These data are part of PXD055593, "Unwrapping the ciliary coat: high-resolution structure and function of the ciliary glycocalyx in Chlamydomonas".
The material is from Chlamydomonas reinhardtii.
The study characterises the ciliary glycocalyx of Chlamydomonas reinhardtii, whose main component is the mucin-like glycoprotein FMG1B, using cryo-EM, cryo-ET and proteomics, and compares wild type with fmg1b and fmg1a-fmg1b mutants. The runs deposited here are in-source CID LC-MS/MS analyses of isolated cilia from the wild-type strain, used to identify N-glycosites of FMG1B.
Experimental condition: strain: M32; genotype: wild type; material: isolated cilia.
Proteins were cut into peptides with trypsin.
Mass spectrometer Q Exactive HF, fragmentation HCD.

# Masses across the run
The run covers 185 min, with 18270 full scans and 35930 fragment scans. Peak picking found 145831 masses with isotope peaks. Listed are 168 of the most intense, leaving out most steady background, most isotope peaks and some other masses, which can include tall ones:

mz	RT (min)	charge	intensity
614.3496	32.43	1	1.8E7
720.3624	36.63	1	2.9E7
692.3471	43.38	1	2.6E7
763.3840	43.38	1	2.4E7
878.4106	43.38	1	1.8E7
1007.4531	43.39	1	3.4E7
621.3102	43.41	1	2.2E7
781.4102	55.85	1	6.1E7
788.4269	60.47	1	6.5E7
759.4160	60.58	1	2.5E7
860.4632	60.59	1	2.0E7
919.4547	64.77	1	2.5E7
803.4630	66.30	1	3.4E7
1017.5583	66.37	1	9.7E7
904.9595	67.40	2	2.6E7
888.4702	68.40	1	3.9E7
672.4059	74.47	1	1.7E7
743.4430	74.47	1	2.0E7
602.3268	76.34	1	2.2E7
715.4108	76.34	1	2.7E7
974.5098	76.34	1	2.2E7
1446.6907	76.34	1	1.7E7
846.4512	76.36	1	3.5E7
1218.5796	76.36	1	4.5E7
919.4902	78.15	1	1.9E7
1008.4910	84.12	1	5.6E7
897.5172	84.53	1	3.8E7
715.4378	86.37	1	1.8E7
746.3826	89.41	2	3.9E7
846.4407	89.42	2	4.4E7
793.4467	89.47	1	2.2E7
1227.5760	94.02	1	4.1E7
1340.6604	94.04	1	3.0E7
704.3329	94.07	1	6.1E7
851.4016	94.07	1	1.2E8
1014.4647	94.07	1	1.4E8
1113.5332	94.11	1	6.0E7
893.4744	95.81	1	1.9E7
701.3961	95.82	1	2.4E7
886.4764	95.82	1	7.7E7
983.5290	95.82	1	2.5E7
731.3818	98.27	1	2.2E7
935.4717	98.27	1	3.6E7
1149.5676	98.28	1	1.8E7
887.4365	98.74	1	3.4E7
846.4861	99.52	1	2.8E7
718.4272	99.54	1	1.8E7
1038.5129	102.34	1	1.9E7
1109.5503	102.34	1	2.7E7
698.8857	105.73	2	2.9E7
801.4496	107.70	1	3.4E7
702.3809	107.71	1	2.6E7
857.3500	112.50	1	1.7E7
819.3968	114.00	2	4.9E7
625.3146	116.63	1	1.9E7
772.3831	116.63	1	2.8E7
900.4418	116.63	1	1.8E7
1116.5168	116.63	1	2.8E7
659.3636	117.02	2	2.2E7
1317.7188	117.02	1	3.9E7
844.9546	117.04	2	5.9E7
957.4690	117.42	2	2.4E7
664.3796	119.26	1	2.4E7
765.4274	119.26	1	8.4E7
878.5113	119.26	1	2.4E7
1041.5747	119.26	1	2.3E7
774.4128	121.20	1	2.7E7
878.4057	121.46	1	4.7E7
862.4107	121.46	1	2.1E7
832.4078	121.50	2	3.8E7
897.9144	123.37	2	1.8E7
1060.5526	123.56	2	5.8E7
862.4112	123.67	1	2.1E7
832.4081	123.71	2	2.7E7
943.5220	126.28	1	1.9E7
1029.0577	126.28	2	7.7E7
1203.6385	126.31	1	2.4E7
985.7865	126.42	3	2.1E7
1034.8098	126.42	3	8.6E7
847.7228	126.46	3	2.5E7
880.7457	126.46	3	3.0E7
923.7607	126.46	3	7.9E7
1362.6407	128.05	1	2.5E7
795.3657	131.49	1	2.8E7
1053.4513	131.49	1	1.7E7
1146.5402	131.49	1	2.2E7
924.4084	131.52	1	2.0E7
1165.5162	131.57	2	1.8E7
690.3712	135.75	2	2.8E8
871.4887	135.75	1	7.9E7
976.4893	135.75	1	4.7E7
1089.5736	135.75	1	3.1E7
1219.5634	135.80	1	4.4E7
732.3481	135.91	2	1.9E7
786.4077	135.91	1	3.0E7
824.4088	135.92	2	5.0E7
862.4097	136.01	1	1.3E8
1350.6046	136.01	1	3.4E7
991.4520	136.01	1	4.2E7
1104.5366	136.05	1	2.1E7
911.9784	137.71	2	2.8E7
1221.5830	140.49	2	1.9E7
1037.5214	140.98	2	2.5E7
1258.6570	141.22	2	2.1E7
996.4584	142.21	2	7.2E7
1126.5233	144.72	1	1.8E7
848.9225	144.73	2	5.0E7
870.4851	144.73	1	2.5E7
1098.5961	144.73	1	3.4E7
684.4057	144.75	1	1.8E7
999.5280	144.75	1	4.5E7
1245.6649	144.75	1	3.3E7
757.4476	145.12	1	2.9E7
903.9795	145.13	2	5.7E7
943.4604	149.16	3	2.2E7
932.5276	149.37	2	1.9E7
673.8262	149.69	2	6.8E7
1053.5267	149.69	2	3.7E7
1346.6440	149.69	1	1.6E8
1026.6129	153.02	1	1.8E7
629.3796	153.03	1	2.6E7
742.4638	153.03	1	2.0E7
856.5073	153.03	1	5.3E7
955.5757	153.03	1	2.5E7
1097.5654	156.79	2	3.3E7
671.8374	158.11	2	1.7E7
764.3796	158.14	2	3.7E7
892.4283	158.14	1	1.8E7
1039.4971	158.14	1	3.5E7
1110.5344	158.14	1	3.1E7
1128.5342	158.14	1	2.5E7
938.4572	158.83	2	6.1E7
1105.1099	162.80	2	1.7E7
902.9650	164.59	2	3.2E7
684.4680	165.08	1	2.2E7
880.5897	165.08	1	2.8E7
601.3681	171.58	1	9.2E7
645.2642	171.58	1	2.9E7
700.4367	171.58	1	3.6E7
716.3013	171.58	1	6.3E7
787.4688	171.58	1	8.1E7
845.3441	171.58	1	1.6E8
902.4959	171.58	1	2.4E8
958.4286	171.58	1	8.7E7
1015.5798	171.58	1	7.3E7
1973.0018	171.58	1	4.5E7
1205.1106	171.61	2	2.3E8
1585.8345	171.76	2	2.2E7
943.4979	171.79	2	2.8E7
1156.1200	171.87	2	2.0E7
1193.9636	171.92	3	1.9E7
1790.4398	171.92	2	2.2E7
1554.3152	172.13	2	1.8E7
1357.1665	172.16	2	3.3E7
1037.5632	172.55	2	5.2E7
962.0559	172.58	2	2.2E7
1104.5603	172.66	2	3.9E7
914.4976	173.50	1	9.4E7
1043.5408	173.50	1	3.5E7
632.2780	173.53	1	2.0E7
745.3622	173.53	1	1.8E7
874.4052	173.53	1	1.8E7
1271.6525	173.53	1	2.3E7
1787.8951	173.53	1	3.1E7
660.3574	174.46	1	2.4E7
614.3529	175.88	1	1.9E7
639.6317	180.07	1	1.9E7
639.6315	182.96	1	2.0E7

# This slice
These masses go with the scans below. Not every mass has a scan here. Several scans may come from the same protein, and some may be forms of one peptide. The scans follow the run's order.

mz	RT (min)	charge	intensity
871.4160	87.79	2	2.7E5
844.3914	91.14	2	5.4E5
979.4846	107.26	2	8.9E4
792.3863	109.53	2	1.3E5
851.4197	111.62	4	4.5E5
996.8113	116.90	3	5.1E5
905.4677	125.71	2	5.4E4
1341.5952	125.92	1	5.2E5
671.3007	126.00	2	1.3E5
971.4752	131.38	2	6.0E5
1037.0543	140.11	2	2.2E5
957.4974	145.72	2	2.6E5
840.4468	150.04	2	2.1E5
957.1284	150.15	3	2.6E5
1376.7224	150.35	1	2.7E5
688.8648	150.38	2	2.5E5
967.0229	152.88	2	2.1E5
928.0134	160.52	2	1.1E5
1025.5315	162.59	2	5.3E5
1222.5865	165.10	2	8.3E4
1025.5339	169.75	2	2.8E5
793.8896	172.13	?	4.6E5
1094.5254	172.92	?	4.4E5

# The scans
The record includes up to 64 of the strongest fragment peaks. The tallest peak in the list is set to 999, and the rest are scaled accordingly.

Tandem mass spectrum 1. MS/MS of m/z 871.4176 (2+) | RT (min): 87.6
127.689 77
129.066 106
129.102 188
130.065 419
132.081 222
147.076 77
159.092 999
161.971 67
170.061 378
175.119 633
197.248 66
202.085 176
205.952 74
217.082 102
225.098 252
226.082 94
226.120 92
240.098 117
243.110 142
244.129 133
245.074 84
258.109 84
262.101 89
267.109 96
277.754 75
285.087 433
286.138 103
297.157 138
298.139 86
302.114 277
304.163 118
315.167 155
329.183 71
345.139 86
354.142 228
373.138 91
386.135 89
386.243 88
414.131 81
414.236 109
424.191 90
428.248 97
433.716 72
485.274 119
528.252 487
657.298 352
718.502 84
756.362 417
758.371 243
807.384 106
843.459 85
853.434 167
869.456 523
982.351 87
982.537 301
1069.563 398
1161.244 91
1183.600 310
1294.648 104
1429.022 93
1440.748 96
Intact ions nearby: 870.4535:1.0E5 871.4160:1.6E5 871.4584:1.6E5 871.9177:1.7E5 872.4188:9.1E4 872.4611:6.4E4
Ions assigned:
y(1) +R	175.119
y(2) +E	304.163
y(4) +SH	528.252
y(5) +E	657.298
y(6) +V	756.362
y(7) +L	869.456
y(8) +L	982.537
y(9) +S	1069.563
y(10) +N	1183.600
b(2) +WD	302.114
y(3)-NH3	424.191
y(11)-NH3	1294.648
int ES	217.082
int SH	225.098
int EQ-H2O	240.098
int QN	243.110
int EQ	258.109
int HE	267.109
int NSL-H2O	297.157
int NSL	315.167
int ESH	354.142
int DEQ	373.138
int NSLL	428.248
immonium W	159.092
Candidates, best first:
1. WDEQNSLLVESHER [0.99]
Source protein: Uncharacterized protein (CHLRE_04g217914v5, A0A2K3DTF4)

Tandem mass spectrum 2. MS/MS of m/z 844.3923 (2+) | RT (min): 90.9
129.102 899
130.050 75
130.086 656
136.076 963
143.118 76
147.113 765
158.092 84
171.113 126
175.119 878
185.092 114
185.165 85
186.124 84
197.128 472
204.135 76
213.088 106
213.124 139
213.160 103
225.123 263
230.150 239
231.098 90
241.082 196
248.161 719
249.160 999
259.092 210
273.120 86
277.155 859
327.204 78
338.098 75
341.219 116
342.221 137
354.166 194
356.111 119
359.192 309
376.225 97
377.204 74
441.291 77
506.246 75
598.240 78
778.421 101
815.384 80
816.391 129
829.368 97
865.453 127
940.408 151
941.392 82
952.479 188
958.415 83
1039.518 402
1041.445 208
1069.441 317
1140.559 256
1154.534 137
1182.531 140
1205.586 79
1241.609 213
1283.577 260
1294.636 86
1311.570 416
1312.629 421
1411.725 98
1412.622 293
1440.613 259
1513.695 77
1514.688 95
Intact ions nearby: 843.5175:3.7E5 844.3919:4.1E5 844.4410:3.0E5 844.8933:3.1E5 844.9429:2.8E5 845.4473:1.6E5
Ions assigned:
y(1) +K	147.113
y(2) +T	248.161
y(3) +E	377.204
y(4) +E	506.246
b(2) +(-17.03)-QL	225.123
b(3) +E	354.166
b(5) +ED	598.240
b(8) +ADR	940.408
b(9) +E	1069.441
b(10) +I	1182.531
b(11) +E	1311.570
b(12) +E	1440.613
y(1)-H2O	129.102
y(1)-NH3	130.086
y(2)-H2O	230.150
y(3)-H2O	359.192
a(2)	197.128
a(9)	1041.445
a(10)	1154.534
a(11)	1283.577
a(12)	1412.622
Candidates, best first:
1. (-17.03)-QLEEDADREIEETK [0.99]
Source protein: Uncharacterized protein (CHLRE_04g217914v5, A0A2K3DTF4)
Further peaks fit a co-eluting peptide: YLVATTSSSGQAYIAR/2 at m/z 844.44, with y(1) 175.119, b(2) 277.155, b(3) 376.225, y(7) 778.421, y(8) 865.453, y(9) 952.479, y(10) 1039.518, y(11) 1140.559, y(12) 1241.609, y(14) 1411.725

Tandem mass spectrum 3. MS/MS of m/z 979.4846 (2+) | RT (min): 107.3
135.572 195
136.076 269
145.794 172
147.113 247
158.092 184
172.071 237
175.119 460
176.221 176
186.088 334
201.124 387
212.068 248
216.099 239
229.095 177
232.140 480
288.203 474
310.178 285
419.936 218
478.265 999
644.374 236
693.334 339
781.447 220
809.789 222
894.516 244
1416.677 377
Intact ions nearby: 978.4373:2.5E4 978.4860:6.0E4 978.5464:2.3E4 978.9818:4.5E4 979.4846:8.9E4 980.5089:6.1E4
Ions assigned:
y(1) +R	175.119
y(2) +L	288.203
y(6)	644.374
y(8) +LH	894.516
y(12)	1416.677
b(2) +GN	172.071
b(3) +G	229.095
y(1)-NH3	158.092
b(3)-NH3	212.068
int GQ	186.088
immonium Y	136.076
Candidates, best first:
1. GNGQAIDEYDLHVGAELR via the M+1 peak [0.90]
Source protein: Uncharacterized protein (CHLRE_12g511300v5, A0A2K3D2J5)

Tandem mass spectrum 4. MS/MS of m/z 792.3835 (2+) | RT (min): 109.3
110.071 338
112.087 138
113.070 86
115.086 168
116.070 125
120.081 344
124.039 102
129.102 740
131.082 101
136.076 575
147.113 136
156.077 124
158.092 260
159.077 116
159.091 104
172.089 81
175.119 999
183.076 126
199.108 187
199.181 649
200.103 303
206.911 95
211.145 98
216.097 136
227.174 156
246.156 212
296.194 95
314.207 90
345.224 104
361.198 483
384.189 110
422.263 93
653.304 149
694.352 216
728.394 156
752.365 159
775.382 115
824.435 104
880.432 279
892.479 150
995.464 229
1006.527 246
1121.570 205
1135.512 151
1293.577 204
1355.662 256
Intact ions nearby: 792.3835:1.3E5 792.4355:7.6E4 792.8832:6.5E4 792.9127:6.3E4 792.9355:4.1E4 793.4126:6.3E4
Ions assigned:
y(1) +R	175.119
y(2) +W	361.198
y(4) +YE	653.304
y(5) +V	752.365
y(7) +GA	880.432
y(8) +D	995.464
b(2) +LI	227.174
b(3) +S	314.207
y(1)-NH3	158.092
y(10)-CH4SO	1135.512
y(12)-CH4SO	1293.577
b(3)-H2O	296.194
a(2)	199.181
int SA-CO	131.082
int SA	159.077
int SAG	216.097
immonium R-NH3	112.087
immonium Y	136.076
immonium W	159.091
Candidates, best first:
1. LISAGM(+15.99)DGAVYEWR [0.99]
Source protein: Uncharacterized protein (CHLRE_04g217914v5, A0A2K3DTF4)

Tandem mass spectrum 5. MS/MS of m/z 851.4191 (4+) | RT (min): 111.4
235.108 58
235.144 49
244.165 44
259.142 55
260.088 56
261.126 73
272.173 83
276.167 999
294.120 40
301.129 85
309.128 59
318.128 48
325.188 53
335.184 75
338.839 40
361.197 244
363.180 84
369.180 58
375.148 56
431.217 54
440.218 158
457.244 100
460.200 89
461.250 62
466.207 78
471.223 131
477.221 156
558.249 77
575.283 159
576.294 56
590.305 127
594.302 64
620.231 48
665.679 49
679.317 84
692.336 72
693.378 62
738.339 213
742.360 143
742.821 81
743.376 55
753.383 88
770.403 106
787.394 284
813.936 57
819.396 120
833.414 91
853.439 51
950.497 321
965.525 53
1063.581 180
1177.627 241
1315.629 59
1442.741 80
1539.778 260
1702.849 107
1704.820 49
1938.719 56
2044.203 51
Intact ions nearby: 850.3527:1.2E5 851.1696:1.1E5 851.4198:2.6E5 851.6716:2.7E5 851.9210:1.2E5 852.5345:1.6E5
Ions assigned:
y(2) +TR	276.167
y(5) +SPD	575.283
y(6) +Y	738.339
y(8) +VL	950.497
y(9) +I	1063.581
y(10) +N	1177.627
y(13) +AGH	1442.741
y(14) +P	1539.778
y(14)²⁺	770.403
y(15) +Y	1702.849
y(22)³⁺	787.394
b(7)	742.360
b(8)²⁺ +H	440.218
b(12)²⁺	679.317
y(2)-NH3	259.142
y(4)-NH3	471.223
y(5)-NH3	558.249
y(7)-H2O	833.414
b(7)-NH3²⁺	363.180
b(8)-H2O²⁺	431.217
b(14)-NH3²⁺	742.821
int YA	235.108
int DGS	260.088
int YP	261.126
int HY	301.129
int GHN	309.128
int VKDN	457.244
int DNVH	466.207
int PAGHN	477.221
int PAGHNI	590.305
Candidates, best first:
1. ADVKDNVHYAEDGSVVYPAGHNIVLYSPDTR via the M+1 peak [0.90]
Source protein: Uncharacterized protein (CHLRE_04g217914v5, A0A2K3DTF4)

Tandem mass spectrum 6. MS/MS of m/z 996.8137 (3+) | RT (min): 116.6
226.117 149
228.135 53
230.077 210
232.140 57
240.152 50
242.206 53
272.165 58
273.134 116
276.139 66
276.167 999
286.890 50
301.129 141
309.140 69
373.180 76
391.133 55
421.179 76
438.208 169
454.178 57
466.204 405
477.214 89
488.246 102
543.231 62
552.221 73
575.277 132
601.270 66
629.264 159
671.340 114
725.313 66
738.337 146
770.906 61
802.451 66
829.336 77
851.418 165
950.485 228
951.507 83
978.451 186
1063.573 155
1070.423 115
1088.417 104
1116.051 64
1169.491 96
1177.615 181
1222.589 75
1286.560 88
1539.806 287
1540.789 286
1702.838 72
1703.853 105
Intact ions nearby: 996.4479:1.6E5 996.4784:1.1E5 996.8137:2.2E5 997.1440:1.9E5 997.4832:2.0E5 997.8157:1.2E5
Ions assigned:
y(2) +TR	276.167
y(4) +PD	488.246
y(5) +S	575.277
y(6) +Y	738.337
y(7) +L	851.418
y(8) +V	950.485
y(9) +I	1063.573
y(10) +N	1177.615
y(14)	1539.806
y(15) +Y	1702.838
b(2) +DN	230.077
b(4) +VH	466.204
b(5) +Y	629.264
b(7) +AE	829.336
b(10) +DGS	1088.417
b(12) +VV	1286.560
b(13)²⁺ +Y	725.313
y(3)-H2O	373.180
b(10)-H2O	1070.423
b(11)-H2O	1169.491
a(4)	438.208
a(5)	601.270
int PAG	226.117
int NI	228.135
int HY-CO	273.134
int HY	301.129
int PAGHN	477.214
y(15)+i	1703.853
Candidates, best first:
1. DNVHYAEDGSVVYPAGHNIVLYSPDTR [0.99]
Source protein: Uncharacterized protein (CHLRE_04g217914v5, A0A2K3DTF4)

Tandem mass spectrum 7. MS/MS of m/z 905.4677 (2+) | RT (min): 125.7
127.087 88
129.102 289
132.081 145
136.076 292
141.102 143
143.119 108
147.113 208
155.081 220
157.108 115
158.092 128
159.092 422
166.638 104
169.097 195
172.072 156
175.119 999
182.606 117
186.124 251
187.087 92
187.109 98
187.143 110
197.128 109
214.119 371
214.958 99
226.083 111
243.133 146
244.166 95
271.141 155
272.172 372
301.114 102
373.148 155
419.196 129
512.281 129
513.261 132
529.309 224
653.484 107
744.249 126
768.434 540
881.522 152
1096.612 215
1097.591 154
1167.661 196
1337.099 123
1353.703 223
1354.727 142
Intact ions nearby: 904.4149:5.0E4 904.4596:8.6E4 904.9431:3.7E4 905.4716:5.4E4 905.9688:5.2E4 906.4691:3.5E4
Ions assigned:
y(1) +R	175.119
y(5)	529.309
y(8) +PAA	768.434
y(9) +L	881.522
y(12) +GSA	1096.612
y(13) +A	1167.661
y(15) +GE	1353.703
b(2) +NV	214.119
b(3) +G	271.141
y(1)-H2O	157.108
y(1)-NH3	158.092
y(5)-NH3	512.281
a(2)	186.124
int PG-CO	127.087
int PA-CO	141.102
int PG	155.081
int PA	169.097
int WGE	373.148
immonium W	159.092
Candidates, best first:
1. NVGWGEAGSALPAAPGLSR [0.99]
Source protein: Uncharacterized protein (CHLRE_06g270800v5, A0A2K3DNB3)

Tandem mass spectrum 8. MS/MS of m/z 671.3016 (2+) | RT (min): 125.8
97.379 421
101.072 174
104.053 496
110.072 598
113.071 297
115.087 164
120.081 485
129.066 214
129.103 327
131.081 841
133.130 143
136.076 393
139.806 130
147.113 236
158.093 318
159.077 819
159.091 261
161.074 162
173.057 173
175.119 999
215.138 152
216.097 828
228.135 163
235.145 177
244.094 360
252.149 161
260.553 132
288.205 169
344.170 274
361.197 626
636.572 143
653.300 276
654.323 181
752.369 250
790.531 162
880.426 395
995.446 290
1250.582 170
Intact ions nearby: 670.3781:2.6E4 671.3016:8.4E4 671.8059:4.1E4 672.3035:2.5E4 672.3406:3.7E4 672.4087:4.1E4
Relative to scan 4, this peptide measures about 242.16 Da lighter. Recurring here: scan 4's y(1), y(2), y(4), y(5), y(7) and y(8).
Ions assigned:
y(1) +R	175.119
y(2) +W	361.197
y(4) +YE	653.300
y(5) +V	752.369
y(7) +GA	880.426
y(8) +D	995.446
b(2) +SA	159.077
b(3) +G	216.097
y(1)-NH3	158.093
y(2)-NH3	344.170
a(2)	131.081
int AG-CO	101.072
int AG	129.066
int DG	173.057
int GAV	228.135
int DGA	244.094
immonium M	104.053
immonium Y	136.076
immonium W	159.091
Candidates, best first:
1. SAGMDGAVYEWR [0.99]
Source protein: Uncharacterized protein (CHLRE_04g217914v5, A0A2K3DTF4)

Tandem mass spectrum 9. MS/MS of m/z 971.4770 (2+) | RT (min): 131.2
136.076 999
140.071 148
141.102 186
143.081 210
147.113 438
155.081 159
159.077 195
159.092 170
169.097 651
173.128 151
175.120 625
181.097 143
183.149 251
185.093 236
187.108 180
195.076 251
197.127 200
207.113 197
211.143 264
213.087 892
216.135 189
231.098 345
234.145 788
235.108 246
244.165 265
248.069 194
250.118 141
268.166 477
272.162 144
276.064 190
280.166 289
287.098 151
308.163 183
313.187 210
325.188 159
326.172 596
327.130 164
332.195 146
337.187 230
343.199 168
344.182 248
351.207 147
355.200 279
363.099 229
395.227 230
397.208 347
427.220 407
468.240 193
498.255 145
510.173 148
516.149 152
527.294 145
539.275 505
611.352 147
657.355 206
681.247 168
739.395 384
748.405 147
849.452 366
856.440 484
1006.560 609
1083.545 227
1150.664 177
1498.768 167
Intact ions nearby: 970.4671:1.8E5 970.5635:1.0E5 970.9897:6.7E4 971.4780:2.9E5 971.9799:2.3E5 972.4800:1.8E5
Ions assigned:
y(1) +K	147.113
y(2) +S	234.145
y(3) +Y	397.208
y(4) +A	468.240
y(5) +A	539.275
y(7) +SI	739.395
y(10) +PAV	1006.560
b(2) +AA	143.081
y(2)-H2O	216.135
int GLP	268.166
int SIA	272.162
int DNG	287.098
int SIAA	343.199
int PAVS	355.200
int SC(+57.02)D	363.099
immonium Y	136.076
Candidates, best first:
1. AAFSC(+57.02)DNGLPAVSIAAYSK [0.90]
Source protein: Uncharacterized protein (CHLRE_04g217914v5, A0A2K3DTF4)

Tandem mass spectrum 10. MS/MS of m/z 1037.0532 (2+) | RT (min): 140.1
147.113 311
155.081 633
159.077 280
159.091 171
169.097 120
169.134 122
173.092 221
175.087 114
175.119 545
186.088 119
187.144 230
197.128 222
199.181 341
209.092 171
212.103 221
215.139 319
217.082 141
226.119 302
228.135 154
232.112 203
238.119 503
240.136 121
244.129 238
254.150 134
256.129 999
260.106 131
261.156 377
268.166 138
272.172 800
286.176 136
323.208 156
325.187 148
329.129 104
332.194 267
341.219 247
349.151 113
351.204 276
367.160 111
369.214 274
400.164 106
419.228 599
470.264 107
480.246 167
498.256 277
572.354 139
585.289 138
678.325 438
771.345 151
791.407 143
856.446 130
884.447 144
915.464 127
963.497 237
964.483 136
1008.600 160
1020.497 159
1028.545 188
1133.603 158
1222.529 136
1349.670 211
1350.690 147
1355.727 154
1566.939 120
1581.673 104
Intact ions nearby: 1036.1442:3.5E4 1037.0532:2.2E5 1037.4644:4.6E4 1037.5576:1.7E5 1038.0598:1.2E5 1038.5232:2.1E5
Ions assigned:
y(1) +K	147.113
y(2) +N	261.156
y(3) +A	332.194
y(4) +S	419.228
y(6) +C(+57.02)V	678.325
y(7) +I	791.407
y(9) +TA	963.497
y(11) +GI	1133.603
y(13) +SE	1349.670
y(2)-NH3	244.129
y(18)-NH3²⁺	915.464
a(2)	199.181
prec-NH3²⁺	1028.545
int PGT-H2O	238.119
int PGT	256.129
int IPG	268.166
int ITA	286.176
int IPGT	369.214
int PGTLE	498.256
int PGTLES	585.289
Candidates, best first:
1. LIPGTLESEGITAIC(+57.02)VSANK [0.90]
Source protein: Uncharacterized protein (CHLRE_04g217914v5, A0A2K3DTF4)

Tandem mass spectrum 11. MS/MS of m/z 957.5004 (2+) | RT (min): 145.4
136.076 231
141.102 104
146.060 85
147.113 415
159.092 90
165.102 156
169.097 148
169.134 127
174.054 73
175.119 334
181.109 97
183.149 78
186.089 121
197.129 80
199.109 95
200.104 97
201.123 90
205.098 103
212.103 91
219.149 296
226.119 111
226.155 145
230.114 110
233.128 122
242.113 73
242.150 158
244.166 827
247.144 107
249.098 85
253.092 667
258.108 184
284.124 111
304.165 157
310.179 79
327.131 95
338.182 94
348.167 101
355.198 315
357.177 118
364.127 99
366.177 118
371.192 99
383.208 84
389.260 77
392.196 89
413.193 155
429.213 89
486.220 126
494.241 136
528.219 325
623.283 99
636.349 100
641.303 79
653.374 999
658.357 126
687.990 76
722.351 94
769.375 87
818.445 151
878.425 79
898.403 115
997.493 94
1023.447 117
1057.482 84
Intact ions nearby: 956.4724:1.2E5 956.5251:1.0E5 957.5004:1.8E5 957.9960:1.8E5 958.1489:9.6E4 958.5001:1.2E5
Ions assigned:
y(1) +K	147.113
y(2) +P	244.166
y(7)	818.445
b(3) +FQH	413.193
b(4) +D	528.219
b(5) +L	641.303
b(6) +Q	769.375
b(7) +E	898.403
b(8) +V	997.493
y(2)-H2O	226.155
y(3)-H2O	355.198
b(5)-H2O	623.283
int VGF	304.165
int DLQ	357.177
int HDL	366.177
int LQE	371.192
int DLQE	486.220
Candidates, best first:
1. FQHDLQEVVGFLQEPK [0.99]
Source protein: Uncharacterized protein (CHLRE_04g217914v5, A0A2K3DTF4)

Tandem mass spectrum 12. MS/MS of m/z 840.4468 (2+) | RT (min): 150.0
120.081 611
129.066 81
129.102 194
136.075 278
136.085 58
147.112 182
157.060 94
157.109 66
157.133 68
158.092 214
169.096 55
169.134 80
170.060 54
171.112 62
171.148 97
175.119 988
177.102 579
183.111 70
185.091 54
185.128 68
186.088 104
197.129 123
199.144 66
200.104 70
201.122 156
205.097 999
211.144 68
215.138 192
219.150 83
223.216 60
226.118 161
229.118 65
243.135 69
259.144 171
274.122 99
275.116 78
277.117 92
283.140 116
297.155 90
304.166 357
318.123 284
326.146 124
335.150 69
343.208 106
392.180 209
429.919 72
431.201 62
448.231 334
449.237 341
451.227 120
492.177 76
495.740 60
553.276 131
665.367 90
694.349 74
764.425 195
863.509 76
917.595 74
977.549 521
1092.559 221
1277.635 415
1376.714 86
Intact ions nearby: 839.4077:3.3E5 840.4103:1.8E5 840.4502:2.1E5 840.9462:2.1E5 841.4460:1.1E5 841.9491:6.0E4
Ions assigned:
y(1) +R	175.119
y(3) +FE	451.227
y(5) +TI	665.367
y(6) +V	764.425
y(7) +V	863.509
y(9) +GG	977.549
y(10) +D	1092.559
y(12) +GQ	1277.635
b(2) +GF	205.097
b(3) +V	304.166
b(14)	1376.714
y(1)-H2O	157.109
y(1)-NH3	158.092
a(2)	177.102
int VV-CO	171.148
int VT-H2O	183.111
int GQ	186.088
int TI-H2O	197.129
int VV	199.144
int VT	201.122
int TI	215.138
int FE	277.117
immonium F	120.081
Candidates, best first:
1. GFVVGQDGGVVTIFER [0.99]
Source protein: Uncharacterized protein (CHLRE_04g217914v5, A0A2K3DTF4)

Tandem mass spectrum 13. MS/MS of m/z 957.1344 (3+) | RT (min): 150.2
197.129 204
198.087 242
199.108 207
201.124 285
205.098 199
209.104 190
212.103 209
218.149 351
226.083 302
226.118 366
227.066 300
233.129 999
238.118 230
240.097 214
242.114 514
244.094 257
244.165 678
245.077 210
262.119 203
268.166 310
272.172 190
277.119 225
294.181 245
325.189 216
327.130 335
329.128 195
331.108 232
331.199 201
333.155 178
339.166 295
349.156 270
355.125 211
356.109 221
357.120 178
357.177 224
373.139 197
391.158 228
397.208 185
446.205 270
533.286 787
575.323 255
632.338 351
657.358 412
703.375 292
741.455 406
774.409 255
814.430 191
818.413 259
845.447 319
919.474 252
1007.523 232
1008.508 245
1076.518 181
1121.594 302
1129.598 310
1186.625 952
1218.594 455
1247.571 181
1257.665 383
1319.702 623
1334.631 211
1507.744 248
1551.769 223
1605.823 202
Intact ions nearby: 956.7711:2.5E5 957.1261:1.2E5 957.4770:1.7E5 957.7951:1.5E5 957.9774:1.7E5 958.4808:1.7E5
Ions assigned:
y(4)	533.286
y(7) +GLD	818.413
y(8) +T	919.474
y(10) +PI	1129.598
y(11) +G	1186.625
y(12) +A	1257.665
y(15) +PNH	1605.823
b(2) +QD	244.094
b(3) +E	373.139
b(23)²⁺	1218.594
b(2)-H2O	226.083
b(2)-NH3	227.066
b(3)-H2O	355.125
b(3)-NH3	356.109
int AGP	226.118
int GPI	268.166
Candidates, best first:
1. QDEMNFEVLGTPNHAGPITGLDVC(+57.02)VR [0.90]
Source protein: Uncharacterized protein (CHLRE_04g217914v5, A0A2K3DTF4)
Further peaks fit a co-eluting peptide: VSC(+57.02)TFPTLYAAAGPFSPK/2 at m/z 957.48, with y(2) 244.165, y(3) 331.199, y(5) 575.323, y(6) 632.338, y(7) 703.375, y(13) 1319.702

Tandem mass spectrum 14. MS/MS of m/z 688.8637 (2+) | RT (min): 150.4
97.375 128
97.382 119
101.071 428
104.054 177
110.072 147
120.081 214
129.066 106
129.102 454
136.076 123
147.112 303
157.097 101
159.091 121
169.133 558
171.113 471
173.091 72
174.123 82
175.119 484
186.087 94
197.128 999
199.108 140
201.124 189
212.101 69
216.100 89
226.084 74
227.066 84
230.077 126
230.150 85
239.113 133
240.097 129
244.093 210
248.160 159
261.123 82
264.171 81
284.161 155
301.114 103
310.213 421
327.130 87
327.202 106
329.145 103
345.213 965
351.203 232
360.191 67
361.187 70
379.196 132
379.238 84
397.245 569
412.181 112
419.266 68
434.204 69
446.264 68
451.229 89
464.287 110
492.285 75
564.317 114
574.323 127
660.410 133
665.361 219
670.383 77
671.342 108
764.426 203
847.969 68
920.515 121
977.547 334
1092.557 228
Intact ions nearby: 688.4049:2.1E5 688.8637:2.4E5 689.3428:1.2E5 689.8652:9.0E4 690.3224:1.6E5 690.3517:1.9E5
Against scan 12, the neutral mass is about 303.17 Da lighter. Shared peaks include scan 12's y(1), y(3), y(5), y(6), y(9) and y(10).
Ions assigned:
y(1) +R	175.119
y(3) +FE	451.229
y(4) +I	564.317
y(5) +T	665.361
y(6) +V	764.426
y(8) +GV	920.515
y(9) +G	977.547
y(10) +D	1092.557
b(2) +VG	157.097
y(3)-NH3	434.204
a(2)	129.102
int DGG	230.077
int GQD	301.114
int DGGV	329.145
immonium Q	101.071
immonium F	120.081
Candidates, best first:
1. VGQDGGVVTIFER [0.99]
Source protein: Uncharacterized protein (CHLRE_04g217914v5, A0A2K3DTF4)

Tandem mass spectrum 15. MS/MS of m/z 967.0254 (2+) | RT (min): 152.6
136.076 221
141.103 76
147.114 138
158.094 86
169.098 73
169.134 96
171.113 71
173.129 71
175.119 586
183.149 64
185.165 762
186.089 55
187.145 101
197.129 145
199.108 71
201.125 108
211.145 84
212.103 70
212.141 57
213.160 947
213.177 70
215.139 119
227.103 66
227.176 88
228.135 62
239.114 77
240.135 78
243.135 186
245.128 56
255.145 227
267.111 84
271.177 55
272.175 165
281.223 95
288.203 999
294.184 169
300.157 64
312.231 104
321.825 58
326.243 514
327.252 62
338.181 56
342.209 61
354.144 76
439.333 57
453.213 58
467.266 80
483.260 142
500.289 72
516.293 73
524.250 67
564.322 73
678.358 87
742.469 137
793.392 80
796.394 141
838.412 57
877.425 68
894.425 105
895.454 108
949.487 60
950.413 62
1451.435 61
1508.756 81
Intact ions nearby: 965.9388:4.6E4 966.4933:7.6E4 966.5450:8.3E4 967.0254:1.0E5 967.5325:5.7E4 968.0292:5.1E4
Ions assigned:
y(1) +K	147.114
y(2) +F	294.184
y(5) +GNV	564.322
y(6) +N	678.358
y(7) +D	793.392
y(8) +T	894.425
b(2) +LV	213.160
b(3) +L	326.243
a(2)	185.165
int LEG	300.157
int VLV	312.231
Candidates, best first:
1. LVLVLEGDSITDNGNVFK [0.90]
Source protein: Uncharacterized protein (CHLRE_16g680300v5, A8J3V5)

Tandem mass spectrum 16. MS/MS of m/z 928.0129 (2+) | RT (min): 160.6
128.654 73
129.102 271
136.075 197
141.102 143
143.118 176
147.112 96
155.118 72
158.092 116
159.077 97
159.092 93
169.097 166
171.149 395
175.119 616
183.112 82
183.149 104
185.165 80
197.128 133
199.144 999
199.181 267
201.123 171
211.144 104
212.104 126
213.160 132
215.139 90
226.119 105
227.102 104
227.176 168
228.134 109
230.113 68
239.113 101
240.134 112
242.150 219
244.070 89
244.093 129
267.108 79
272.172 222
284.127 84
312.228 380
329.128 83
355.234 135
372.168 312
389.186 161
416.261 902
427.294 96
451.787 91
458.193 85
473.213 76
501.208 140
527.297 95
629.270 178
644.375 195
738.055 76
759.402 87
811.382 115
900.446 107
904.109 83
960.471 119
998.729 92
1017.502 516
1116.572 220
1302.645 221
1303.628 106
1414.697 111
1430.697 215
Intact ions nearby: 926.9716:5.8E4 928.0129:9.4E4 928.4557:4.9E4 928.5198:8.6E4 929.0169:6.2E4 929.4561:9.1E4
Ions assigned:
y(1) +R	175.119
y(4) +GAL	416.261
y(6) +ID	644.375
y(7) +D	759.402
y(9) +SN	960.471
y(10) +G	1017.502
y(11) +V	1116.572
y(12) +W	1302.645
y(13) +Q	1430.697
b(2) +VV	199.144
b(3) +L	312.228
y(1)-NH3	158.092
a(2)	171.149
int VL-CO	185.165
int LI-CO	199.181
int VL	213.160
int LI	227.176
int IQ	242.150
int DGA	244.093
int LIQ	355.234
int IQWV	527.297
immonium W	159.092
Candidates, best first:
1. VVLIQWVGSNDIDGALR [0.99]
Source protein: Uncharacterized protein (CHLRE_16g680300v5, A8J3V5)

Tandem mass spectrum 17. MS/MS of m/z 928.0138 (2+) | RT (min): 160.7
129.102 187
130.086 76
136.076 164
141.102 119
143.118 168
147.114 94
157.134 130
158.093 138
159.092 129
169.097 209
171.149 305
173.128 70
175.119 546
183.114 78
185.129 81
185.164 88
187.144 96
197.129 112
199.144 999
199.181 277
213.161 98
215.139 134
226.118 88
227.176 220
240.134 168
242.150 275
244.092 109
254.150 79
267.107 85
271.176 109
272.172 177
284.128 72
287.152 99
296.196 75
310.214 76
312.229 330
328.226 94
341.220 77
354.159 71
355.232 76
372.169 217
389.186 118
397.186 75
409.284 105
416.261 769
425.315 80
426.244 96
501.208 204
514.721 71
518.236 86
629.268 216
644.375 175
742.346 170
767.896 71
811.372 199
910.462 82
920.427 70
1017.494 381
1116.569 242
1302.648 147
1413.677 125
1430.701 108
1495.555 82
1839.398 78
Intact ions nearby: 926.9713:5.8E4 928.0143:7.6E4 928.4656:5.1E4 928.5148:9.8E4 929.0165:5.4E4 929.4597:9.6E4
The same precursor as scan 16 and at about the same time. Shared peaks include scan 16's b(3), y(1), y(4), y(6), y(10), y(11), y(12) and y(13).
Ions assigned:
y(1) +R	175.119
y(4) +GAL	416.261
y(6) +ID	644.375
y(10)	1017.494
y(11) +V	1116.569
y(12) +W	1302.648
y(13) +Q	1430.701
b(2) +VV	199.144
b(3) +L	312.229
b(4) +I	425.315
y(1)-NH3	158.093
y(2)-NH3	271.176
y(13)-NH3	1413.677
a(2)	171.149
int AL-CO	157.134
int AL	185.129
int VL-CO	185.164
int LI-CO	199.181
int VL	213.161
int LI	227.176
int IQ	242.150
int DGA	244.092
int LIQ	355.232
immonium W	159.092
Candidates, best first:
1. VVLIQWVGSNDIDGALR [0.99]
Source protein: Uncharacterized protein (CHLRE_16g680300v5, A8J3V5)

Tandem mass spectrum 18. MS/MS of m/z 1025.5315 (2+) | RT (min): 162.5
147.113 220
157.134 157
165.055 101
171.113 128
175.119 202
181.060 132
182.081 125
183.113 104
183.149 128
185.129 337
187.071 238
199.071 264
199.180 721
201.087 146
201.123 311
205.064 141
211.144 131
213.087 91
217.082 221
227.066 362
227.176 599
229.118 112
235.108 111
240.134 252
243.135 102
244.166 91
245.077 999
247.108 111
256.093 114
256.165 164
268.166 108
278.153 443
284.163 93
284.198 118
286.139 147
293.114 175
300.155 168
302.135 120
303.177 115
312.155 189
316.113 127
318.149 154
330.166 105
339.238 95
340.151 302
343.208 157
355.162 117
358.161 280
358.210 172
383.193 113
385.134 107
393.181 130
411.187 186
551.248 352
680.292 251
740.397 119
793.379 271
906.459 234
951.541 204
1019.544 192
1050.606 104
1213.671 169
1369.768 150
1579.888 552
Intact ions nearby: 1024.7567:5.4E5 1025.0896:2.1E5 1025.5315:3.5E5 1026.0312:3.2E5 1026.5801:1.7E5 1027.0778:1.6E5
Ions assigned:
y(1) +K	147.113
y(2) +M	278.153
y(3) +D	393.181
y(5) +GT	551.248
y(6) +E	680.292
y(7) +L	793.379
y(8) +L	906.459
y(9) +L	1019.544
b(2) +LL	227.176
a(2)	199.180
int LLG	284.198
int GEV	286.139
int LEG	300.155
int LGM(+15.99)	318.149
Candidates, best first:
1. LLLGM(+15.99)SDGEVLLLEGTDMK [0.99]
Source protein: Uncharacterized protein (CHLRE_04g217914v5, A0A2K3DTF4)

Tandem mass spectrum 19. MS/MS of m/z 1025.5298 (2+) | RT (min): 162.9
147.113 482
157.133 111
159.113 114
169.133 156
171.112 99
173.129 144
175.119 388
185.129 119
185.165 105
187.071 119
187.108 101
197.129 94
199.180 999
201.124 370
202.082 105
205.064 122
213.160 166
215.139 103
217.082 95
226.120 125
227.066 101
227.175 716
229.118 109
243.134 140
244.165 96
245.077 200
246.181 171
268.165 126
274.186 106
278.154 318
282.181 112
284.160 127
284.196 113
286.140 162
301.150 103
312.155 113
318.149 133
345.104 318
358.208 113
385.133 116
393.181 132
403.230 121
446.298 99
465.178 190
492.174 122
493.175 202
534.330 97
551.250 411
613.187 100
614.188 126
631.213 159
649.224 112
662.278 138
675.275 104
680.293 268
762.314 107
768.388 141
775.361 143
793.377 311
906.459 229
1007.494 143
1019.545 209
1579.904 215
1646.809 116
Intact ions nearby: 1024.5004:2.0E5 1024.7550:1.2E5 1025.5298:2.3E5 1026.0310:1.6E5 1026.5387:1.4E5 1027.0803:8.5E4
The same precursor as scan 18 and at about the same time. The peaks in common include scan 18's y(1), y(2), y(3), y(5), y(6), y(7), y(8) and y(9).
Ions assigned:
y(1) +K	147.113
y(2) +M	278.154
y(3) +D	393.181
y(5) +GT	551.250
y(6) +E	680.293
y(7) +L	793.377
y(8) +L	906.459
y(9) +L	1019.545
b(2) +LL	227.175
y(6)-H2O	662.278
y(7)-H2O	775.361
a(2)	199.180
int LLG	284.196
int GEV	286.140
int LGM(+15.99)	318.149
Candidates, best first:
1. LLLGM(+15.99)SDGEVLLLEGTDMK [0.99]
Source protein: Uncharacterized protein (CHLRE_04g217914v5, A0A2K3DTF4)

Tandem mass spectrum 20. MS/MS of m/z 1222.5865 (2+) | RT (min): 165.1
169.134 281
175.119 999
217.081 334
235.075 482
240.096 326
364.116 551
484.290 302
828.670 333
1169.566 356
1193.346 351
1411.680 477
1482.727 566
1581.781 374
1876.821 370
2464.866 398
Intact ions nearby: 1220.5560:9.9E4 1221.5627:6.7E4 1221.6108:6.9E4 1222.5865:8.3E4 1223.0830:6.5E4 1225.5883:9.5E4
Ions assigned:
y(1) +R	175.119
y(9)	1169.566
y(11) +EL	1411.680
y(12) +A	1482.727
y(13) +V	1581.781
b(2) +M(+15.99)S	235.075
b(3) +E	364.116
int SE	217.081
Candidates, best first:
1. M(+15.99)SELEQQVAELTMQTEYQLR via the M+1 peak [0.90]
Source protein: Uncharacterized protein (CHLRE_04g217914v5, A0A2K3DTF4)

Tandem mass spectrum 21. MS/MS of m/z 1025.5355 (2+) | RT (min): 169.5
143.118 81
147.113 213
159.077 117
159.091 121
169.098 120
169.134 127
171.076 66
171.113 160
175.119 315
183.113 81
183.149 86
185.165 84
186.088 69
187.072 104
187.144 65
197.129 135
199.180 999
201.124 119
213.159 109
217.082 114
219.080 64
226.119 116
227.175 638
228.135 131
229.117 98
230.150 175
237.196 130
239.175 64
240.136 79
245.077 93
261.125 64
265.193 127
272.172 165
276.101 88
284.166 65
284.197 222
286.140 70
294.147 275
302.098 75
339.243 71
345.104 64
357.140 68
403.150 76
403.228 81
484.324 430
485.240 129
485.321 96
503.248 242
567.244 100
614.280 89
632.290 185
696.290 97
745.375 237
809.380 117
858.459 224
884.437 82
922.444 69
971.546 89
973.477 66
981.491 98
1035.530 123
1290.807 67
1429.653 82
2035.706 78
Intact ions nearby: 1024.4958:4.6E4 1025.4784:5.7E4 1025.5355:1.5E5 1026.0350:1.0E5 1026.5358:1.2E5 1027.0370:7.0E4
Ions assigned:
y(1) +K	147.113
y(2) +M(+15.99)	294.147
y(5) +GTD	567.244
y(6) +E	696.290
y(7) +L	809.380
y(8) +L	922.444
y(9) +L	1035.530
b(2) +LL	227.175
y(2)-CH4SO	230.150
y(5)-CH4SO	503.248
y(6)-CH4SO	632.290
y(7)-CH4SO	745.375
y(8)-CH4SO	858.459
y(9)-CH4SO	971.546
a(2)	199.180
int GMS	276.101
int LLG	284.197
int GEV	286.140
int DGE	302.098
Candidates, best first:
1. LLLGMSDGEVLLLEGTDM(+15.99)K [0.90]
Source protein: Uncharacterized protein (CHLRE_04g217914v5, A0A2K3DTF4)

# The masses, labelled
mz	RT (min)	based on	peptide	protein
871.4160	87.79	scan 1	WDEQNSLLVESHER	Uncharacterized protein (A0A2K3DTF4)
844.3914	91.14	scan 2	(-17.03)-QLEEDADREIEETK	Uncharacterized protein (A0A2K3DTF4)
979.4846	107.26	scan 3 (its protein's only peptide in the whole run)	GNGQAIDEYDLHVGAELR via the M+1 peak	Uncharacterized protein (A0A2K3D2J5) (rests on one peptide)
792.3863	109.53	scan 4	LISAGM(+15.99)DGAVYEWR	Uncharacterized protein (A0A2K3DTF4)
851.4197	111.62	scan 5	ADVKDNVHYAEDGSVVYPAGHNIVLYSPDTR via the M+1 peak	Uncharacterized protein (A0A2K3DTF4)
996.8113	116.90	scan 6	DNVHYAEDGSVVYPAGHNIVLYSPDTR	Uncharacterized protein (A0A2K3DTF4)
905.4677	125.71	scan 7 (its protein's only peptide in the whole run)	NVGWGEAGSALPAAPGLSR	Uncharacterized protein (A0A2K3DNB3) (rests on one peptide)
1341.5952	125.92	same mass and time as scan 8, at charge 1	SAGMDGAVYEWR	Uncharacterized protein (A0A2K3DTF4)
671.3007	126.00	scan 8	SAGMDGAVYEWR	Uncharacterized protein (A0A2K3DTF4)
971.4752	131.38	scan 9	AAFSC(+57.02)DNGLPAVSIAAYSK	Uncharacterized protein (A0A2K3DTF4)
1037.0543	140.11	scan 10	LIPGTLESEGITAIC(+57.02)VSANK	Uncharacterized protein (A0A2K3DTF4)
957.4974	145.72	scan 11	FQHDLQEVVGFLQEPK	Uncharacterized protein (A0A2K3DTF4)
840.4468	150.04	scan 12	GFVVGQDGGVVTIFER	Uncharacterized protein (A0A2K3DTF4)
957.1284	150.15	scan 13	QDEMNFEVLGTPNHAGPITGLDVC(+57.02)VR	Uncharacterized protein (A0A2K3DTF4)
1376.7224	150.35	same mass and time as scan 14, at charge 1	VGQDGGVVTIFER	Uncharacterized protein (A0A2K3DTF4)
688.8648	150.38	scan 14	VGQDGGVVTIFER	Uncharacterized protein (A0A2K3DTF4)
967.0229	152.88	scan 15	LVLVLEGDSITDNGNVFK	Uncharacterized protein (A8J3V5)
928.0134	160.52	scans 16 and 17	VVLIQWVGSNDIDGALR	Uncharacterized protein (A8J3V5)
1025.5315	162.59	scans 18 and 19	LLLGM(+15.99)SDGEVLLLEGTDMK	Uncharacterized protein (A0A2K3DTF4)
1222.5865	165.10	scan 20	M(+15.99)SELEQQVAELTMQTEYQLR via the M+1 peak	Uncharacterized protein (A0A2K3DTF4)
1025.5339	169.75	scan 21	LLLGMSDGEVLLLEGTDM(+15.99)K	Uncharacterized protein (A0A2K3DTF4)
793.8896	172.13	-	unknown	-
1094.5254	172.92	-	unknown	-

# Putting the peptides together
- Scans 1, 2, 4, 5, 6, 8, 9, 10, 11, 12, 13, 14, 18, 19, 20 and 21: 14 peptides of Uncharacterized protein (CHLRE_04g217914v5, A0A2K3DTF4). These scans cover residues 16-46, 50-69, 219-272, 327-352, 480-493, 659-678, 767-780, 830-843 and 1021-1036 of its 1316 residues.
- Scans 15, 16 and 17: 2 peptides of Uncharacterized protein (CHLRE_16g680300v5, A8J3V5). These scans cover residues 34-51 and 140-156 of its 351 residues.